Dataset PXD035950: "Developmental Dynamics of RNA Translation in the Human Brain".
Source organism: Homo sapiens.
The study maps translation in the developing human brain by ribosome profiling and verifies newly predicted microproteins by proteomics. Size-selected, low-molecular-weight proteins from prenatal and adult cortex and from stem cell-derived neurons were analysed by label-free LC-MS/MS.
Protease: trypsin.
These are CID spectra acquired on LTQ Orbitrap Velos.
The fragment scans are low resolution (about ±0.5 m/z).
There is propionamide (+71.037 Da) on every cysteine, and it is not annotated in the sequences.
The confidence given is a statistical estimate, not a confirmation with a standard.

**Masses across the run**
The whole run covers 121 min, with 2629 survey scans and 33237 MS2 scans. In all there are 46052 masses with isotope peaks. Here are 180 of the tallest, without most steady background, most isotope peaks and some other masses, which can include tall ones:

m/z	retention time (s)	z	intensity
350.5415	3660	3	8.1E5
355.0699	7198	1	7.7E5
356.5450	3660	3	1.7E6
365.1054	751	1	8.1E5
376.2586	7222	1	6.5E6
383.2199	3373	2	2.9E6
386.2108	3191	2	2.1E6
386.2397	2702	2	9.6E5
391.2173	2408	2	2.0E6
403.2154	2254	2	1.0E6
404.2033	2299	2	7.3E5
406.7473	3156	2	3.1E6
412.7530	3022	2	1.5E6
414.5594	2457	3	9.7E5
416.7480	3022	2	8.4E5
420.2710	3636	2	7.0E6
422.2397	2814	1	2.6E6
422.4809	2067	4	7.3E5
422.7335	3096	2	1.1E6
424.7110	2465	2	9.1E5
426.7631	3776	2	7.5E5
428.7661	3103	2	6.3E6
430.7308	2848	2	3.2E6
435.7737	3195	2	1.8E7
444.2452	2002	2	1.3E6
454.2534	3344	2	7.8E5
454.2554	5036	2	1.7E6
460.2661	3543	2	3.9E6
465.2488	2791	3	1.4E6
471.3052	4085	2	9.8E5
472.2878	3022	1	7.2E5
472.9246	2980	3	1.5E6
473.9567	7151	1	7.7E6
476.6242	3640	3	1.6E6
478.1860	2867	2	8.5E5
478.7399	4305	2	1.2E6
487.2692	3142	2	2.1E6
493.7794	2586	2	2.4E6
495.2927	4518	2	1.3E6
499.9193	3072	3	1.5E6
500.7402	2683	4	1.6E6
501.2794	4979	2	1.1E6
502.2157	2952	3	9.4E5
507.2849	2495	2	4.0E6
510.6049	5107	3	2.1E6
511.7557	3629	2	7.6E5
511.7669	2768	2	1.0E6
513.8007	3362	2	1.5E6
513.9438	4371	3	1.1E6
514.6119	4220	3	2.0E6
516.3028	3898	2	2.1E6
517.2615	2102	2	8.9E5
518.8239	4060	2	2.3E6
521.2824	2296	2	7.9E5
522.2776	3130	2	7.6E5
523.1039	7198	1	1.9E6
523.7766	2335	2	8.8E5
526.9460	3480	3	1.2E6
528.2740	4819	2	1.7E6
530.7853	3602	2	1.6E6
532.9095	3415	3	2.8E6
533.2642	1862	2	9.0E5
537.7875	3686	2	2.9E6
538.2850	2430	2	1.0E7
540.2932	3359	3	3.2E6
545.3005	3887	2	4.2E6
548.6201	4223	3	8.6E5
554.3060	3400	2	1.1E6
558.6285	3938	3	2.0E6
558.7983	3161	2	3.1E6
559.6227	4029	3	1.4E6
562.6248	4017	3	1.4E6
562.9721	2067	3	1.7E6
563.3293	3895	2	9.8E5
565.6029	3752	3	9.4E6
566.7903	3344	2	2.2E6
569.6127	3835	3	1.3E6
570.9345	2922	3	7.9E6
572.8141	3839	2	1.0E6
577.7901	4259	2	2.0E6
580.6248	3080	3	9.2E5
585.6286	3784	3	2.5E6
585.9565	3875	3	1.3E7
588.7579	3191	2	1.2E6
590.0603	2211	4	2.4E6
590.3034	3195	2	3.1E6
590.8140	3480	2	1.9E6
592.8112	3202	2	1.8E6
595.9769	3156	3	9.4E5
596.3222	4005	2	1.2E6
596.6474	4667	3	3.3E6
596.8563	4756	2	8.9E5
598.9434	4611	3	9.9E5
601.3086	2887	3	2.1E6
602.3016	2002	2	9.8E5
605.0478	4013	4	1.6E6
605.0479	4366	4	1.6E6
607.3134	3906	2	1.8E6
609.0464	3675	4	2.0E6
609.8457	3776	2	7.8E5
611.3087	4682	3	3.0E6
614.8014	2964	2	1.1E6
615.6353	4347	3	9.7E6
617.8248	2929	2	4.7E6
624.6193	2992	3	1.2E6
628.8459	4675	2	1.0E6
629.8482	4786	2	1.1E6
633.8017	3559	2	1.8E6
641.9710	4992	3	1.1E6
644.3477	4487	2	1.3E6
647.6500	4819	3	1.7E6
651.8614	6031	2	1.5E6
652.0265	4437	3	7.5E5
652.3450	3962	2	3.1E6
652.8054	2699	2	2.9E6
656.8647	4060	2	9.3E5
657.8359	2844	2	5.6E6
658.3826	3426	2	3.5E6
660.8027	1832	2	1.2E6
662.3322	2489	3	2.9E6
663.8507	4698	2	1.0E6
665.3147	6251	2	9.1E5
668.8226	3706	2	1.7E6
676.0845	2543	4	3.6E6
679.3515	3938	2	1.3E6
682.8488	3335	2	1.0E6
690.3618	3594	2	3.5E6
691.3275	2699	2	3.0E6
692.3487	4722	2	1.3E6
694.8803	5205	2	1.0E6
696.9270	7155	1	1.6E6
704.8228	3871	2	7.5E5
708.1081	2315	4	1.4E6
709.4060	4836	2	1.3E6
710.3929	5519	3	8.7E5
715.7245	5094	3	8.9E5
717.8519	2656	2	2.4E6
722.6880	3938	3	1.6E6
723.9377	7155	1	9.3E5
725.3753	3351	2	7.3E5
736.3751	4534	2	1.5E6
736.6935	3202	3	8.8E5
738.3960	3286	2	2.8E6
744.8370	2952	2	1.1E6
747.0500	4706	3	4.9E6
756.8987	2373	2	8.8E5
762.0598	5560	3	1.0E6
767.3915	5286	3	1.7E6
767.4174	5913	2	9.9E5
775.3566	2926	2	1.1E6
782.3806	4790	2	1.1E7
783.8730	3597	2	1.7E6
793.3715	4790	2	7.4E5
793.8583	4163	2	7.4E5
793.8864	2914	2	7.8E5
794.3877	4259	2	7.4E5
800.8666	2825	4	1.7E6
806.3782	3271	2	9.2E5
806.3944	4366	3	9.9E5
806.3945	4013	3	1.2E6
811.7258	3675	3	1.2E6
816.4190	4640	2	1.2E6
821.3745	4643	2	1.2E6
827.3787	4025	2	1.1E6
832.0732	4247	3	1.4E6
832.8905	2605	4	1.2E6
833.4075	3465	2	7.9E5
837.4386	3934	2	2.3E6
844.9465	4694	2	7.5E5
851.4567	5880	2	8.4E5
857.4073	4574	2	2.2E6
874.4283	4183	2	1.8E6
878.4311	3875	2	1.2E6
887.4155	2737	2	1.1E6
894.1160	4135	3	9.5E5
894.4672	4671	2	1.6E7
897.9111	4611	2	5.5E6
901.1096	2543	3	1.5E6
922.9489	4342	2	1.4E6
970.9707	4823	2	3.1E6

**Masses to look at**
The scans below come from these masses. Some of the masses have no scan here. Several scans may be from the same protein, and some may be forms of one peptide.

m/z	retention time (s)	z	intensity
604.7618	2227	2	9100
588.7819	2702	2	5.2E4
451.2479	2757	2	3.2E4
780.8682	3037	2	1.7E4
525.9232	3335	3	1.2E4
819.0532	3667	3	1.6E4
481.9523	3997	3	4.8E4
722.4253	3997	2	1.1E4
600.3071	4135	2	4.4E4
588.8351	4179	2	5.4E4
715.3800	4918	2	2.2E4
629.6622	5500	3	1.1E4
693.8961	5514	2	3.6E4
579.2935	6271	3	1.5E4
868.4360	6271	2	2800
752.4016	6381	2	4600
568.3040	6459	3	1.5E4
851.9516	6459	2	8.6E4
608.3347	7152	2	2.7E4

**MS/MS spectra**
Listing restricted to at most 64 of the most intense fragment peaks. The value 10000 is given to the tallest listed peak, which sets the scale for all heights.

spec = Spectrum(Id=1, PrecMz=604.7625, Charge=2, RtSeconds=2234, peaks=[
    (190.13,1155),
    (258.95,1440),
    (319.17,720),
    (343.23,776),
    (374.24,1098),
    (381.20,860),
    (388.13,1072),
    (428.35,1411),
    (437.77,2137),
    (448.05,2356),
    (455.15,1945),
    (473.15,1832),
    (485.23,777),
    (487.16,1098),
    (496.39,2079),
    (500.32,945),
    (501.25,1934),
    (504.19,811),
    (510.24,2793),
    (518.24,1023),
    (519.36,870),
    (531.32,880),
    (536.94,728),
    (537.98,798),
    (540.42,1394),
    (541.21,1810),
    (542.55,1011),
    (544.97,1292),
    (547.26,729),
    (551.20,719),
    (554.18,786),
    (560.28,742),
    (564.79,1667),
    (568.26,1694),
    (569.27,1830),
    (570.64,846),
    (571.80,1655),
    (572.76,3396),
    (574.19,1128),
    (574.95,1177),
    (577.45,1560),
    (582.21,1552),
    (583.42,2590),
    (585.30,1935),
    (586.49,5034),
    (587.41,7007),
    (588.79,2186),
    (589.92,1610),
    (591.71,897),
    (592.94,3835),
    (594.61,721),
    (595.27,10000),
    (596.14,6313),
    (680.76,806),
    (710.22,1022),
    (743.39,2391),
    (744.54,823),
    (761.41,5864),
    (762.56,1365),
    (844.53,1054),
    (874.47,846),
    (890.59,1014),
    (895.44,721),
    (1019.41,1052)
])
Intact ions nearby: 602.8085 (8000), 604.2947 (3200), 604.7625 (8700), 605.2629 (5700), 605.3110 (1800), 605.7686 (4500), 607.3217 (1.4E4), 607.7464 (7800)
Interpreted peaks: 388.13 -> y3; 761.41 -> y6; 381.20 -> y6²⁺; 890.59 -> y7; 1019.41 -> y8; 510.24 -> y8²⁺; 190.13 -> b1; 319.17 -> b2; 448.05 -> b3; 518.24 -> y4-NH3; 743.39 -> y6-H2O; 595.27 -> parent-H2O²⁺; 744.54 -> y6-H2O isotope; 762.56 -> y6 isotope
Rank 1: [+42.0106]-M[+15.9949]EEPEM[+15.9949]QLK (0.98)

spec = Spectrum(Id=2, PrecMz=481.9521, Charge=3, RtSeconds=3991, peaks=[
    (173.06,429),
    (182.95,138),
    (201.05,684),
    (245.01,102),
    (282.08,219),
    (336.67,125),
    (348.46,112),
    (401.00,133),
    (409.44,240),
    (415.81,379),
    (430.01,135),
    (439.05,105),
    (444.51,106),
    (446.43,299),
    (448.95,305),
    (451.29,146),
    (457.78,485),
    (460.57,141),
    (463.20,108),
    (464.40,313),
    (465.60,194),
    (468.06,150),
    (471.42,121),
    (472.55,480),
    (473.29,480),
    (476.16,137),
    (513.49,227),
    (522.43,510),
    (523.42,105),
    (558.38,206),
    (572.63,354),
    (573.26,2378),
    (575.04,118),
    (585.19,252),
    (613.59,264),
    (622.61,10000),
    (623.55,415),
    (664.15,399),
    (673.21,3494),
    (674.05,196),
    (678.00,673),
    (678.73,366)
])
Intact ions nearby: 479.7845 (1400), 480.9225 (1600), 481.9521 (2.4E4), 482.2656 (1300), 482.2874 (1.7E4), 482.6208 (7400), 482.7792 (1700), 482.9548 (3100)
Interpreted peaks: 558.38 -> y5; 457.78 -> y8²⁺; 522.43 -> y9²⁺; 573.26 -> y10²⁺; 622.61 -> y11²⁺; 673.21 -> y12²⁺; 201.05 -> b2; 173.06 -> a2
Rank 1: VTVTEDKINALIK (0.99)

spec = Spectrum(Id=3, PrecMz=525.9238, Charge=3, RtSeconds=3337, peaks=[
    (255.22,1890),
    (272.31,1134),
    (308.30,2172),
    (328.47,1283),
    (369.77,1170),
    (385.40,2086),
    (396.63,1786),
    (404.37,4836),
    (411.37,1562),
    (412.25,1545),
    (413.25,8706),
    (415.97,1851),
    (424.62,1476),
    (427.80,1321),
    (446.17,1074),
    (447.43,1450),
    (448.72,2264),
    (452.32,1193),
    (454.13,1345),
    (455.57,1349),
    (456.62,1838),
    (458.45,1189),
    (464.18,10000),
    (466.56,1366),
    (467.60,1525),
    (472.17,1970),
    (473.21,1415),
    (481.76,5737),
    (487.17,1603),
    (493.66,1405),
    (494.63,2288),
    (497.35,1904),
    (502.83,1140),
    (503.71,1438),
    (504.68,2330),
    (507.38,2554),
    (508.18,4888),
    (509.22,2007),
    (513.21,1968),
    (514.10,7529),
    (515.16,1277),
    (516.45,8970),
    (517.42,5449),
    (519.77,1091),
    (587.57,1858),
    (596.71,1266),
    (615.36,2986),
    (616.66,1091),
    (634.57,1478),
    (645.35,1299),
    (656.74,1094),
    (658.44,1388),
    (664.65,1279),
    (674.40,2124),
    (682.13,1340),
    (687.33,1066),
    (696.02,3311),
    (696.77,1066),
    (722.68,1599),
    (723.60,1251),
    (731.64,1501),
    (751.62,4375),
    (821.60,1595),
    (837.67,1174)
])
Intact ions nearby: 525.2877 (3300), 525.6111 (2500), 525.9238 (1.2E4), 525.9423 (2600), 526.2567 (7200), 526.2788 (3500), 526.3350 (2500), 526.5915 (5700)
Interpreted peaks: 385.40 -> y4; 514.10 -> y5; 615.36 -> y6; 413.25 -> y8²⁺; 751.62 -> b7; 596.71 -> b11²⁺; 515.16 -> y5 isotope
Rank 1: APHWTSAPLTEASAH (0.35) / anything else (0.65)

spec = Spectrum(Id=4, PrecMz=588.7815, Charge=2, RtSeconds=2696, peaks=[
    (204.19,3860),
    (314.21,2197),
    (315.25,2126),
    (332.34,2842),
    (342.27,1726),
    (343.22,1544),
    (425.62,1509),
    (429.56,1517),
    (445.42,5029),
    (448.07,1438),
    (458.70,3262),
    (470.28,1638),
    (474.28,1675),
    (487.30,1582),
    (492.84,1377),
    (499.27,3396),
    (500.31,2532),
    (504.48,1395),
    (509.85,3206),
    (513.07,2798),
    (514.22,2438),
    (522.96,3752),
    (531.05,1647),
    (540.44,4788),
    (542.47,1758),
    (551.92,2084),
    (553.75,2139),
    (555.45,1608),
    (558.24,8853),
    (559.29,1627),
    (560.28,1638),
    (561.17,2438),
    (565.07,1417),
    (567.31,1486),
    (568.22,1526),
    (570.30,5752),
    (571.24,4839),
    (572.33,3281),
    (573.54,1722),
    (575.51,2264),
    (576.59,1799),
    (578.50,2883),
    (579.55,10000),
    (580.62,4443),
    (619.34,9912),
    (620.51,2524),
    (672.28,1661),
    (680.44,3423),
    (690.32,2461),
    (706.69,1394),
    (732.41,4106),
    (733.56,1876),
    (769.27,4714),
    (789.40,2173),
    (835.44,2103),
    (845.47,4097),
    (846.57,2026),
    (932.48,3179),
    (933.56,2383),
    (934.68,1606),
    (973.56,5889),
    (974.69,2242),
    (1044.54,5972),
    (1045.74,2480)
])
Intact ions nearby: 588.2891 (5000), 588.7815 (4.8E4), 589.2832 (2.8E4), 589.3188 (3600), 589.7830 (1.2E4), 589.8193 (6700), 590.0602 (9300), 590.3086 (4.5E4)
Interpreted peaks: 204.19 -> y2; 332.34 -> y3; 445.42 -> y4; 619.34 -> y5; 835.44 -> y7; 342.27 -> b3; 558.24 -> b5; 732.41 -> b6; 845.47 -> b7; 973.56 -> b8; 1044.54 -> b9; 314.21 -> y3-H2O or a3; 579.55 -> parent-H2O²⁺; 559.29 -> b5 isotope; 620.51 -> y5 isotope; 733.56 -> b6 isotope; 846.57 -> b7 isotope; 974.69 -> b8 isotope
Rank 1: LVESECLQAN (0.99)

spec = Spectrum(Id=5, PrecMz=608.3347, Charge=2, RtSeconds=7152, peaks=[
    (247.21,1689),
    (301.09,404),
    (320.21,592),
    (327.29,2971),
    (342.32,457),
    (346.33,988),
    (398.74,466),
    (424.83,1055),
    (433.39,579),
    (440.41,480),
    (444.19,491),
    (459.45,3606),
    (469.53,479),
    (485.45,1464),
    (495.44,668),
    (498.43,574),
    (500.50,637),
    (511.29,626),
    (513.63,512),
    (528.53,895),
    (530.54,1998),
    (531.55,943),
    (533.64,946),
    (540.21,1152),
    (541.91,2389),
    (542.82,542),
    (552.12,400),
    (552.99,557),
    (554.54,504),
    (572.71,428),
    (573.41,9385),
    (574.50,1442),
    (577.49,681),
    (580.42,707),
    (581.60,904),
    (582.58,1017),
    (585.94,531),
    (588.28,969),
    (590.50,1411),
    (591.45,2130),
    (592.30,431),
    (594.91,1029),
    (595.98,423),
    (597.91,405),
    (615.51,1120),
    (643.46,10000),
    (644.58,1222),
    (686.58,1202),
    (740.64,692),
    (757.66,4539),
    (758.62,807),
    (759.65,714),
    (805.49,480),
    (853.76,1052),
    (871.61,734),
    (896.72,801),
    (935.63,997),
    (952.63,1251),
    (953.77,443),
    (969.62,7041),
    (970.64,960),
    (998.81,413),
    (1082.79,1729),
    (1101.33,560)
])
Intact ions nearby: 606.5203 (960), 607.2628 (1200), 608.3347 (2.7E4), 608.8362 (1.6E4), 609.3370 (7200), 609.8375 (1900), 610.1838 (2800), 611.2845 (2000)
Interpreted peaks: 247.21 -> y2; 346.33 -> y3; 459.45 -> y4; 573.41 -> y5; 686.58 -> y6; 896.72 -> y8; 320.21 -> b3; 530.54 -> b5; 643.46 -> b6; 757.66 -> b7; 969.62 -> b9; 1082.79 -> b10; 740.64 -> b7-NH3; 952.63 -> b9-NH3; 615.51 -> a6; 531.55 -> b5 isotope; 574.50 -> y5 isotope; 644.58 -> b6 isotope; 758.62 -> b7 isotope; 953.77 -> b9-NH3 isotope; 970.64 -> b9 isotope
Rank 1: GFDPLLNLVLD (0.99)

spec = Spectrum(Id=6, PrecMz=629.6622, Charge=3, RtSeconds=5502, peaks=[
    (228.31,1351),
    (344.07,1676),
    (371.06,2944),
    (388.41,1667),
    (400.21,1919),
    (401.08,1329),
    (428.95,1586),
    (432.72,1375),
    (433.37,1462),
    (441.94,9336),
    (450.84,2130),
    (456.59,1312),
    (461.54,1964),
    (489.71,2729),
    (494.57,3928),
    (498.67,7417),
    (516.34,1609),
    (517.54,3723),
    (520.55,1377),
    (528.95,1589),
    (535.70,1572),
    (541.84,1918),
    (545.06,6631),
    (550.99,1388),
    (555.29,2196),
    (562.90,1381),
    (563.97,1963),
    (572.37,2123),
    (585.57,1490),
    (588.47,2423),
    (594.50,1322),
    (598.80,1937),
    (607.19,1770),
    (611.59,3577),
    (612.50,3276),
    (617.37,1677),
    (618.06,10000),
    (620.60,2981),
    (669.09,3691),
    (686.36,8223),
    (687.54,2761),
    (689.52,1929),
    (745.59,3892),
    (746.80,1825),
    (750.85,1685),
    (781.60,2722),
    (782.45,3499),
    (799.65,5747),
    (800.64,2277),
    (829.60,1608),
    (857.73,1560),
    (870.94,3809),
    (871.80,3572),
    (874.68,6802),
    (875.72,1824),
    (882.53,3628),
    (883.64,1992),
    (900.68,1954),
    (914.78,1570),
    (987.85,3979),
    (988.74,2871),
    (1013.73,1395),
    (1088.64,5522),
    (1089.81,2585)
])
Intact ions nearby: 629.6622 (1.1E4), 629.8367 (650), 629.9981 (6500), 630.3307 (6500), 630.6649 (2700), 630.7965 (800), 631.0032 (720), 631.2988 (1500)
Interpreted peaks: 388.41 -> y3; 517.54 -> y4; 745.59 -> y6; 874.68 -> y7; 987.85 -> y8; 494.57 -> y8²⁺; 1088.64 -> y9; 545.06 -> y9²⁺; 799.65 -> b7; 900.68 -> b8; 450.84 -> b8²⁺; 1013.73 -> b9; 750.85 -> b13²⁺; 781.60 -> b7-H2O; 441.94 -> b8-H2O²⁺; 498.67 -> b9-H2O²⁺; 620.60 -> b11-H2O²⁺; 800.64 -> b7 isotope; 875.72 -> y7 isotope; 988.74 -> y8 isotope; 1089.81 -> y9 isotope
Rank 1: QDLTNNITLEDLEQLK (0.99)

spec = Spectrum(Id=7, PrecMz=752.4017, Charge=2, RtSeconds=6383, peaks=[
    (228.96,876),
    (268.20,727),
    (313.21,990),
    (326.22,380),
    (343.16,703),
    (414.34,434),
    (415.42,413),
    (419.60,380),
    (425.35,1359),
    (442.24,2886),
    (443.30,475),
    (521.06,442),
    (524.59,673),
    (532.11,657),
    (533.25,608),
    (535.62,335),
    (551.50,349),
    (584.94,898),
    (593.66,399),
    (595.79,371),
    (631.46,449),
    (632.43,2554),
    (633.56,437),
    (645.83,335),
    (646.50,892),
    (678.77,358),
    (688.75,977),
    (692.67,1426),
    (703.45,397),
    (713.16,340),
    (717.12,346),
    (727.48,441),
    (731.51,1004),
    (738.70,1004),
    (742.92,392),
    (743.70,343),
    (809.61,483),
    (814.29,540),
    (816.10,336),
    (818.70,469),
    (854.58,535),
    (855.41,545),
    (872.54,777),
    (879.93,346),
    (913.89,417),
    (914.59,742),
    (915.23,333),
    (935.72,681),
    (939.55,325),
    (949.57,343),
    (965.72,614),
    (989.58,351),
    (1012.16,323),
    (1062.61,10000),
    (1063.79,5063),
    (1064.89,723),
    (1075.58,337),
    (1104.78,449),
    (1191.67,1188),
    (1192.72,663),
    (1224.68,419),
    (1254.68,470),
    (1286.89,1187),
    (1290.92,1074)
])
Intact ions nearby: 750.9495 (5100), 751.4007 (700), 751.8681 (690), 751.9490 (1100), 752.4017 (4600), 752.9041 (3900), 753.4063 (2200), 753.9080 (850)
Interpreted peaks: 632.43 -> y6; 1062.61 -> y9; 1191.67 -> y10; 1290.92 -> y11; 313.21 -> b3; 442.24 -> b4; 872.54 -> b7; 1286.89 -> b11; 425.35 -> b4-NH3; 854.58 -> b7-H2O; 855.41 -> b7-NH3; 414.34 -> a4; 443.30 -> b4 isotope; 633.56 -> y6 isotope; 1063.79 -> y9 isotope; 1192.72 -> y10 isotope
Rank 1: VNVEPFWPGLFAK (0.99)

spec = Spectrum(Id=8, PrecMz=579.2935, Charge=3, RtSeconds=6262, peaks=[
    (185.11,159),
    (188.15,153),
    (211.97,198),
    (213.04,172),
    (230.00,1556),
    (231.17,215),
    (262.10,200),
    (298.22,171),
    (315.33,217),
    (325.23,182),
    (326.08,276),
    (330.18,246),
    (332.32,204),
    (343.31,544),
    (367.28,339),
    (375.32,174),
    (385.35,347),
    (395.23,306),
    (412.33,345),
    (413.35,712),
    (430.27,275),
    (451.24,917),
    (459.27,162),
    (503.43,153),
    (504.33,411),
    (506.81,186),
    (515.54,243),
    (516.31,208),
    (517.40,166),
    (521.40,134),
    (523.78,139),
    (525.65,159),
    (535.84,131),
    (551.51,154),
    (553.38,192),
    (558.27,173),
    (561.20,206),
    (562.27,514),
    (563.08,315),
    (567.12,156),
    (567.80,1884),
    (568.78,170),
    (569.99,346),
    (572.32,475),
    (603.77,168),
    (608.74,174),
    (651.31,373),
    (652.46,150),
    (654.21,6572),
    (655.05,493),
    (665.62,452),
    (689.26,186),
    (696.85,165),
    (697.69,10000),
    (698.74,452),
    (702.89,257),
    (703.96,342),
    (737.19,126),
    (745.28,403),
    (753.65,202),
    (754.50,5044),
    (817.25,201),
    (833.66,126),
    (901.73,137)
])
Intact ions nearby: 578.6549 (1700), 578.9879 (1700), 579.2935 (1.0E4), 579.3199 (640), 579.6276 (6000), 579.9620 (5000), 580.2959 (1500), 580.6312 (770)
Interpreted peaks: 262.10 -> y2; 504.33 -> y4; 651.31 -> y5; 451.24 -> y7²⁺; 572.32 -> y9²⁺; 654.21 -> y10²⁺; 697.69 -> y11²⁺; 230.00 -> b2; 343.31 -> b3; 430.27 -> b4; 412.33 -> b4-H2O; 315.33 -> a3; 652.46 -> y5 isotope
Rank 1: DNLSYIEHIFEISR (0.99)

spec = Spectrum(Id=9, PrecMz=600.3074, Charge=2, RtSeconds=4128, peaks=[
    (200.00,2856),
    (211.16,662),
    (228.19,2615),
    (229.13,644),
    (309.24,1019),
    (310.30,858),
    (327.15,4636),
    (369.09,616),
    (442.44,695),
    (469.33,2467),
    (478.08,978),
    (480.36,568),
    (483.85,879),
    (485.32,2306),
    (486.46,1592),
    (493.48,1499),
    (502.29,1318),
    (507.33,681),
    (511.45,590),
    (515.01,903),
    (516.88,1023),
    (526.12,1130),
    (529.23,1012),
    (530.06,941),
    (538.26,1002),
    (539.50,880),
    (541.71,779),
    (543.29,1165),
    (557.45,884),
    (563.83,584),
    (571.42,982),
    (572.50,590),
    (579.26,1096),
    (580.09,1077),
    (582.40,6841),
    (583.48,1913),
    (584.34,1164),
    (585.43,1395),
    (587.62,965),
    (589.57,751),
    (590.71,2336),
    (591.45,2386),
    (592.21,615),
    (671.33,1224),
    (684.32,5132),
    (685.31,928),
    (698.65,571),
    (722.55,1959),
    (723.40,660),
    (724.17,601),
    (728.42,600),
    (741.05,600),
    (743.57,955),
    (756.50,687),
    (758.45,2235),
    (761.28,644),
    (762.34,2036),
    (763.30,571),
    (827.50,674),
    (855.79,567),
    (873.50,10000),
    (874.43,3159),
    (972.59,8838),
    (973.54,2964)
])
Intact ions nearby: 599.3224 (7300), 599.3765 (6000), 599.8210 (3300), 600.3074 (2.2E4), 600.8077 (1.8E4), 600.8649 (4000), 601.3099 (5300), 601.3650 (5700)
Interpreted peaks: 485.32 -> y3; 584.34 -> y4; 671.33 -> y5; 758.45 -> y6; 873.50 -> y7; 972.59 -> y8; 543.29 -> y9²⁺; 228.19 -> b2; 327.15 -> b3; 529.23 -> b5; 211.16 -> b2-NH3; 309.24 -> b3-H2O; 511.45 -> b5-H2O; 591.45 -> parent-H2O²⁺; 874.43 -> y7 isotope; 973.54 -> y8 isotope
Rank 1: NLVDSSVYFR (0.99)

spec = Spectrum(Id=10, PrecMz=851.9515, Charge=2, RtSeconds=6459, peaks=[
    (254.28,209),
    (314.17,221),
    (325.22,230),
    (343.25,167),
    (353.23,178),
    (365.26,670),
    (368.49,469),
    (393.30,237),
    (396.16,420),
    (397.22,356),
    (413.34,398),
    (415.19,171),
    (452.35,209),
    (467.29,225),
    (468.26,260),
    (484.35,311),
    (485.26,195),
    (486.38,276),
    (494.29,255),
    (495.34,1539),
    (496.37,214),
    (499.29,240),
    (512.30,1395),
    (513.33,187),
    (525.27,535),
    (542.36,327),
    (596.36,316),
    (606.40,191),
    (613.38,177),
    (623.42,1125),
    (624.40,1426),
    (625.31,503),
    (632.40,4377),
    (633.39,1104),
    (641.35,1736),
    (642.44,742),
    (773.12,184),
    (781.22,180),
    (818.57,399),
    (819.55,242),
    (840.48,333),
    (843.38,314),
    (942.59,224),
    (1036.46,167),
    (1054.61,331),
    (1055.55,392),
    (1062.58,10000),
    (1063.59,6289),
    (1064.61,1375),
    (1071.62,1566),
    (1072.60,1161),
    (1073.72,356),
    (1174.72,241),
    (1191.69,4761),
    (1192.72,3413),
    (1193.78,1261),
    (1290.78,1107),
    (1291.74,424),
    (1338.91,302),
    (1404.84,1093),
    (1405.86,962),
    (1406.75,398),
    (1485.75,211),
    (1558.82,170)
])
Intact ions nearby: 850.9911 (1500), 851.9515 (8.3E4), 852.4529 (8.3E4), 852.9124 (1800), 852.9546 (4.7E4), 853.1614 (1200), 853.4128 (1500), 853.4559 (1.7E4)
Compared with scan 7, this peptide measures about 199.10 Da heavier. Recurring here: that scan's y6, y9, y10 and y11. Moved by the same mass: scan 7's b3 to 512.30 (b6 here), b4 to 641.35 (b7 here), b7 to 1071.62 (b10 here), b11 to 1485.75 (b14 here).
Interpreted peaks: 365.26 -> y3; 632.40 -> y6; 818.57 -> y7; 1062.58 -> y9; 1191.69 -> y10; 596.36 -> y10²⁺; 1290.78 -> y11; 1404.84 -> y12; 413.34 -> b5; 512.30 -> b6; 641.35 -> b7; 1071.62 -> b10; 1485.75 -> b14; 1174.72 -> y10-NH3; 396.16 -> b5-NH3; 494.29 -> b6-H2O; 495.34 -> b6-NH3; 623.42 -> b7-H2O; 624.40 -> b7-NH3; 1054.61 -> b10-NH3; 484.35 -> a6; 613.38 -> a7; 496.37 -> b6-NH3 isotope; 513.33 -> b6 isotope; 625.31 -> b7-NH3 isotope; 633.39 -> y6 isotope; 642.44 -> b7 isotope; 819.55 -> y7 isotope; 1063.59 -> y9 isotope; 1072.60 -> b10 isotope; 1192.72 -> y10 isotope; 1291.74 -> y11 isotope; 1405.86 -> y12 isotope
Rank 1: AAGVNVEPFWPGLFAK (0.99)

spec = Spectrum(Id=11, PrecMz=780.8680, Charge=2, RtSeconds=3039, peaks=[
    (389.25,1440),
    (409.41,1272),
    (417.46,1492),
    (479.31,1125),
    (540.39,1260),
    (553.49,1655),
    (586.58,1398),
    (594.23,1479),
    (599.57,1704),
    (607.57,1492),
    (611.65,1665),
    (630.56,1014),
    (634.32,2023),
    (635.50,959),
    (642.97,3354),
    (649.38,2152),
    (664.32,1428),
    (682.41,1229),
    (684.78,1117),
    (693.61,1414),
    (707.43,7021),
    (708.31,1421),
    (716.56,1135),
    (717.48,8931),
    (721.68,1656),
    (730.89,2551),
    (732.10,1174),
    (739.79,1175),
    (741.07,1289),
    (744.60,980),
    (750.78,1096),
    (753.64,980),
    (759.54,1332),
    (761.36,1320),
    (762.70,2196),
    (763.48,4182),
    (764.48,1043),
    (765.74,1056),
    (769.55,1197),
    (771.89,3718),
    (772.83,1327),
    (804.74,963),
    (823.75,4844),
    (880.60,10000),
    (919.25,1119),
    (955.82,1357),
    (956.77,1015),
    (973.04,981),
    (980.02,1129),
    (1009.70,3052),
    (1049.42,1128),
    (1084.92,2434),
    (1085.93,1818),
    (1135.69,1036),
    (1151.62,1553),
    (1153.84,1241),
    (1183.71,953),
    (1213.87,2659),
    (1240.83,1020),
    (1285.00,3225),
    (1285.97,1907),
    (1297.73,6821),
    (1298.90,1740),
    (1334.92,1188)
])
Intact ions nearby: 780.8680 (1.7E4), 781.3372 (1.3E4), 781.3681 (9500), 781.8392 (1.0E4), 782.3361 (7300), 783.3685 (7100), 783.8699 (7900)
Interpreted peaks: 1334.92 -> y11; 599.57 -> b5; 955.82 -> b8; 1084.92 -> b9; 1213.87 -> b10; 1285.00 -> b11; 642.97 -> b11²⁺; 771.89 -> parent-H2O²⁺; 956.77 -> b8 isotope; 1085.93 -> b9 isotope; 1285.97 -> b11 isotope
Rank 1: ILENEKDLEEAEE (0.95)

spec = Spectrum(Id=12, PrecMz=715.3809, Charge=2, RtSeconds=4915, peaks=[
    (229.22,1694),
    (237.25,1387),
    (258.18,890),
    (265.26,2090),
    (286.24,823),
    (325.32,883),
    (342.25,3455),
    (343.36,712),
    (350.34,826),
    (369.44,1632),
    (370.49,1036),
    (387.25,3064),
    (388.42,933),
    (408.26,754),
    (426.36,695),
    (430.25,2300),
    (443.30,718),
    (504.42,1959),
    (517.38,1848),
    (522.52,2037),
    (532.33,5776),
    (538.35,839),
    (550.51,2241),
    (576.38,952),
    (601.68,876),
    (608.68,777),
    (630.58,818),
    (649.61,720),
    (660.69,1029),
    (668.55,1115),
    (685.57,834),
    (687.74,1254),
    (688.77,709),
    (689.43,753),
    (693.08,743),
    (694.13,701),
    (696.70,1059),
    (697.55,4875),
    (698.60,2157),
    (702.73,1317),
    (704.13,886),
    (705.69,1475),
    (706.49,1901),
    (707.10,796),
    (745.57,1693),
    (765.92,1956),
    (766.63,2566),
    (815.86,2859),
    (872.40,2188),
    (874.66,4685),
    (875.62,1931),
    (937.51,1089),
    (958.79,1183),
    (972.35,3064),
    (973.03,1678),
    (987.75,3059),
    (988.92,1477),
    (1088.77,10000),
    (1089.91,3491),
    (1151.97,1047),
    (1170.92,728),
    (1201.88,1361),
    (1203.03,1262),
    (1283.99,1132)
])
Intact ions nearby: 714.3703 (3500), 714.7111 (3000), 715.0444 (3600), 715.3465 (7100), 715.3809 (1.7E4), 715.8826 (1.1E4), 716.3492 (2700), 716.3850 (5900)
Compared with scan 6, this peptide measures about 457.22 Da lighter. Recurring here: that scan's y4, y6, y7, y8 and y9. Moved by the same mass: that scan's b7 to 342.25 (b3 here), b8 to 443.30 (b4 here).
Interpreted peaks: 517.38 -> y4; 630.58 -> y5; 745.57 -> y6; 874.66 -> y7; 987.75 -> y8; 1088.77 -> y9; 1201.88 -> y10; 601.68 -> y10²⁺; 229.22 -> b2; 342.25 -> b3; 443.30 -> b4; 685.57 -> b6; 1170.92 -> b10; 649.61 -> y11-H2O²⁺; 325.32 -> b3-NH3; 426.36 -> b4-NH3; 538.35 -> b5-H2O; 668.55 -> b6-NH3; 706.49 -> parent-H2O²⁺; 875.62 -> y7 isotope; 988.92 -> y8 isotope; 1089.91 -> y9 isotope; 1203.03 -> y10 isotope
Rank 1: NNITLEDLEQLK (0.99)

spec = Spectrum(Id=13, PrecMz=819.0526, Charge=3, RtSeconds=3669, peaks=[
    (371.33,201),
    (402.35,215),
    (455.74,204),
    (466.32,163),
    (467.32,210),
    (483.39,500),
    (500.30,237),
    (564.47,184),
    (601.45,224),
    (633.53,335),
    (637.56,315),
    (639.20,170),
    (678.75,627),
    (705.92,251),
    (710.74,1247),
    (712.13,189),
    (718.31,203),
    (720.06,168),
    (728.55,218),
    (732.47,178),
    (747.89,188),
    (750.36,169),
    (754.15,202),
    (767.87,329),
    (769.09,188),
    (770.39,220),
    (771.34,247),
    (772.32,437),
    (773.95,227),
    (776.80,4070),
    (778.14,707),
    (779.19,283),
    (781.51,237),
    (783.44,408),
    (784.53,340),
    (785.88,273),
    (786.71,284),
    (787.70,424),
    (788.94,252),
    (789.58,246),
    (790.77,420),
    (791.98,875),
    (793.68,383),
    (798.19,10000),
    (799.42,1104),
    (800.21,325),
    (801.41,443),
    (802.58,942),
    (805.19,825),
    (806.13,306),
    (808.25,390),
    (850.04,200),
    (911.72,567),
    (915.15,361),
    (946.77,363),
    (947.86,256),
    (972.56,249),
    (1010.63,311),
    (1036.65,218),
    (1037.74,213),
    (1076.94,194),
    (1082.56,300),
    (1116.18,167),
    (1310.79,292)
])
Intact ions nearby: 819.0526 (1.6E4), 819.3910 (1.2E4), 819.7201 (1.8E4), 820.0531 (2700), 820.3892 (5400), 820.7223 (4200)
Interpreted peaks: none
Rank 1: unknown

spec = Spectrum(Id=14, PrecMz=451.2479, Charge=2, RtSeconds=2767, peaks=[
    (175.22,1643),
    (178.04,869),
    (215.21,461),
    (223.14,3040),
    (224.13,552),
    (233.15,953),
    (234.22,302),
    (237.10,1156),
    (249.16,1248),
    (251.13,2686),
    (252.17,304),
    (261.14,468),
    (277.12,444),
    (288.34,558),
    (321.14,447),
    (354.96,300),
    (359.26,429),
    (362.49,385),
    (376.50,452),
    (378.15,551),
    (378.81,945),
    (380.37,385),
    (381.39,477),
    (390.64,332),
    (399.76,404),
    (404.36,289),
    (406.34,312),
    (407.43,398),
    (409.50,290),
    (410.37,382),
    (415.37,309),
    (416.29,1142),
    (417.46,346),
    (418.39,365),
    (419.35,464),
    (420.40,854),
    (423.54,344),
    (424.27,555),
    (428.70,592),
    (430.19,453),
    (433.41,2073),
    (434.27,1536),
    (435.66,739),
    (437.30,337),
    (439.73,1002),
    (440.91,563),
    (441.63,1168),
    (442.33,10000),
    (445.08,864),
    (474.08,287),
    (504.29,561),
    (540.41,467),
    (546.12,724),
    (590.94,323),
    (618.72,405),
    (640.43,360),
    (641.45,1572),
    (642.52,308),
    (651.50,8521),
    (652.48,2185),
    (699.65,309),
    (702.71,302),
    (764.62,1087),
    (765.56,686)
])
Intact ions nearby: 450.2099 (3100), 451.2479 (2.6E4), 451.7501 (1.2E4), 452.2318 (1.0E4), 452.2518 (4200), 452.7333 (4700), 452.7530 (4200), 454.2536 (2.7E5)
Interpreted peaks: 175.22 -> y1; 504.29 -> y4; 651.50 -> y5; 764.62 -> y6; 251.13 -> b2; 640.43 -> b5; 233.15 -> b2-H2O; 380.37 -> b3-H2O; 223.14 -> a2; 442.33 -> parent-H2O²⁺; 652.48 -> y5 isotope; 765.56 -> y6 isotope
Rank 1: HIFEISR (0.95)

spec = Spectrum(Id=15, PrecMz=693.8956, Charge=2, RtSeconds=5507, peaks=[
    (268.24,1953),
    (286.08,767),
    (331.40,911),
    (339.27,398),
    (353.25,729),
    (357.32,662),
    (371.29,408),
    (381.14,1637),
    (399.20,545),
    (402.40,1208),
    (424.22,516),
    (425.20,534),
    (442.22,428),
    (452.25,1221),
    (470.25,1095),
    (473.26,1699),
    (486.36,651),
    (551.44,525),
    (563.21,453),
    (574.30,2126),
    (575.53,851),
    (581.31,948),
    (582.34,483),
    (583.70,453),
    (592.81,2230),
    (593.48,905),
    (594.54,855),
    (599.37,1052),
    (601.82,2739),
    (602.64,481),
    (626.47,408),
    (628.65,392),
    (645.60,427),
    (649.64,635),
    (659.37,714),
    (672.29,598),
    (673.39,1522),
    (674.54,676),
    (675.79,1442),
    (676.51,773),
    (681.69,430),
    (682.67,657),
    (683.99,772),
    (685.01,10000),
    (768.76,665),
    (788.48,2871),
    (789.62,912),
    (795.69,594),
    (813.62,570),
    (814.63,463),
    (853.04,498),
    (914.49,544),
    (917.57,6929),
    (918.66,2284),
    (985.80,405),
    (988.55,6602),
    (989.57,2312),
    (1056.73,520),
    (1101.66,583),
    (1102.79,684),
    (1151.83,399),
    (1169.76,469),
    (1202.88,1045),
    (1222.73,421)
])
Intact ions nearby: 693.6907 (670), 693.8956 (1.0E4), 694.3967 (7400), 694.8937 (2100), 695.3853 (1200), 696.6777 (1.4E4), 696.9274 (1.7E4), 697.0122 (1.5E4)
Interpreted peaks: 331.40 -> y3; 402.40 -> y4; 473.26 -> y5; 574.30 -> y6; 673.39 -> y7; 788.48 -> y8; 917.57 -> y9; 988.55 -> y10; 1101.66 -> y11; 551.44 -> y11²⁺; 1202.88 -> y12; 601.82 -> y12²⁺; 286.08 -> b3; 399.20 -> b4; 470.25 -> b5; 599.37 -> b6; 813.62 -> b8; 914.49 -> b9; 1056.73 -> b11; 1169.76 -> b12; 592.81 -> y12-H2O²⁺; 268.24 -> b3-H2O; 381.14 -> b4-H2O; 452.25 -> b5-H2O; 581.31 -> b6-H2O; 1222.73 -> b13-H2O; 371.29 -> a4; 442.22 -> a5; 685.01 -> parent-H2O²⁺; 582.34 -> b6-H2O isotope; 674.54 -> y7 isotope; 789.62 -> y8 isotope; 918.66 -> y9 isotope; 989.57 -> y10 isotope
Rank 1: LATLAEDVTAALAK (0.99)

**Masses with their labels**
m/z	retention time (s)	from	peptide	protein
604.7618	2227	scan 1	[+42.0106]-M[+15.9949]EEPEM[+15.9949]QLK	BORCS8
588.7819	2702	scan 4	LVESECLQAN	TXNDC17
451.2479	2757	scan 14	HIFEISR	PEA15
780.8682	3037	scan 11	ILENEKDLEEAEE	TBCA
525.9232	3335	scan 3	APHWTSAPLTEASAH (only a guess)	MAP2, if the peptide is right
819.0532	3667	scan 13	unlabelled	-
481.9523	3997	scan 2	VTVTEDKINALIK	RPLP1
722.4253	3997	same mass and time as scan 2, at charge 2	VTVTEDKINALIK	RPLP1
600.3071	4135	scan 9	NLVDSSVYFR	BORCS8
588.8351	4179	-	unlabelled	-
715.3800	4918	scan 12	NNITLEDLEQLK	PEA15
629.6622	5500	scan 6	QDLTNNITLEDLEQLK	PEA15
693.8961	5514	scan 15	LATLAEDVTAALAK	MAP2
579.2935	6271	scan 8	DNLSYIEHIFEISR	PEA15
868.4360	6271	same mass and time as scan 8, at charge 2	DNLSYIEHIFEISR	PEA15
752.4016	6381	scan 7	VNVEPFWPGLFAK	RPLP1
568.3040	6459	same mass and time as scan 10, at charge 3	AAGVNVEPFWPGLFAK	RPLP1
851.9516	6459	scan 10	AAGVNVEPFWPGLFAK	RPLP1
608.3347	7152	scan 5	GFDPLLNLVLD	LSM7

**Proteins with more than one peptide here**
- Scans 1 and 9: 2 peptides of BLOC-1-related complex subunit 8 (BORCS8, Q96FH0). These scans cover residues 1-9 and 76-85 of its 119 residues.
- Scans 2, 7 and 10: 3 peptides of Large ribosomal subunit protein P1 (RPLP1, P05386). These scans cover residues 21-49 of its 114 residues.
- Scans 6, 8, 12 and 14: 4 peptides of Astrocytic phosphoprotein PEA-15 (PEA15, Q15121). These scans cover residues 9-24 and 58-71 of its 130 residues.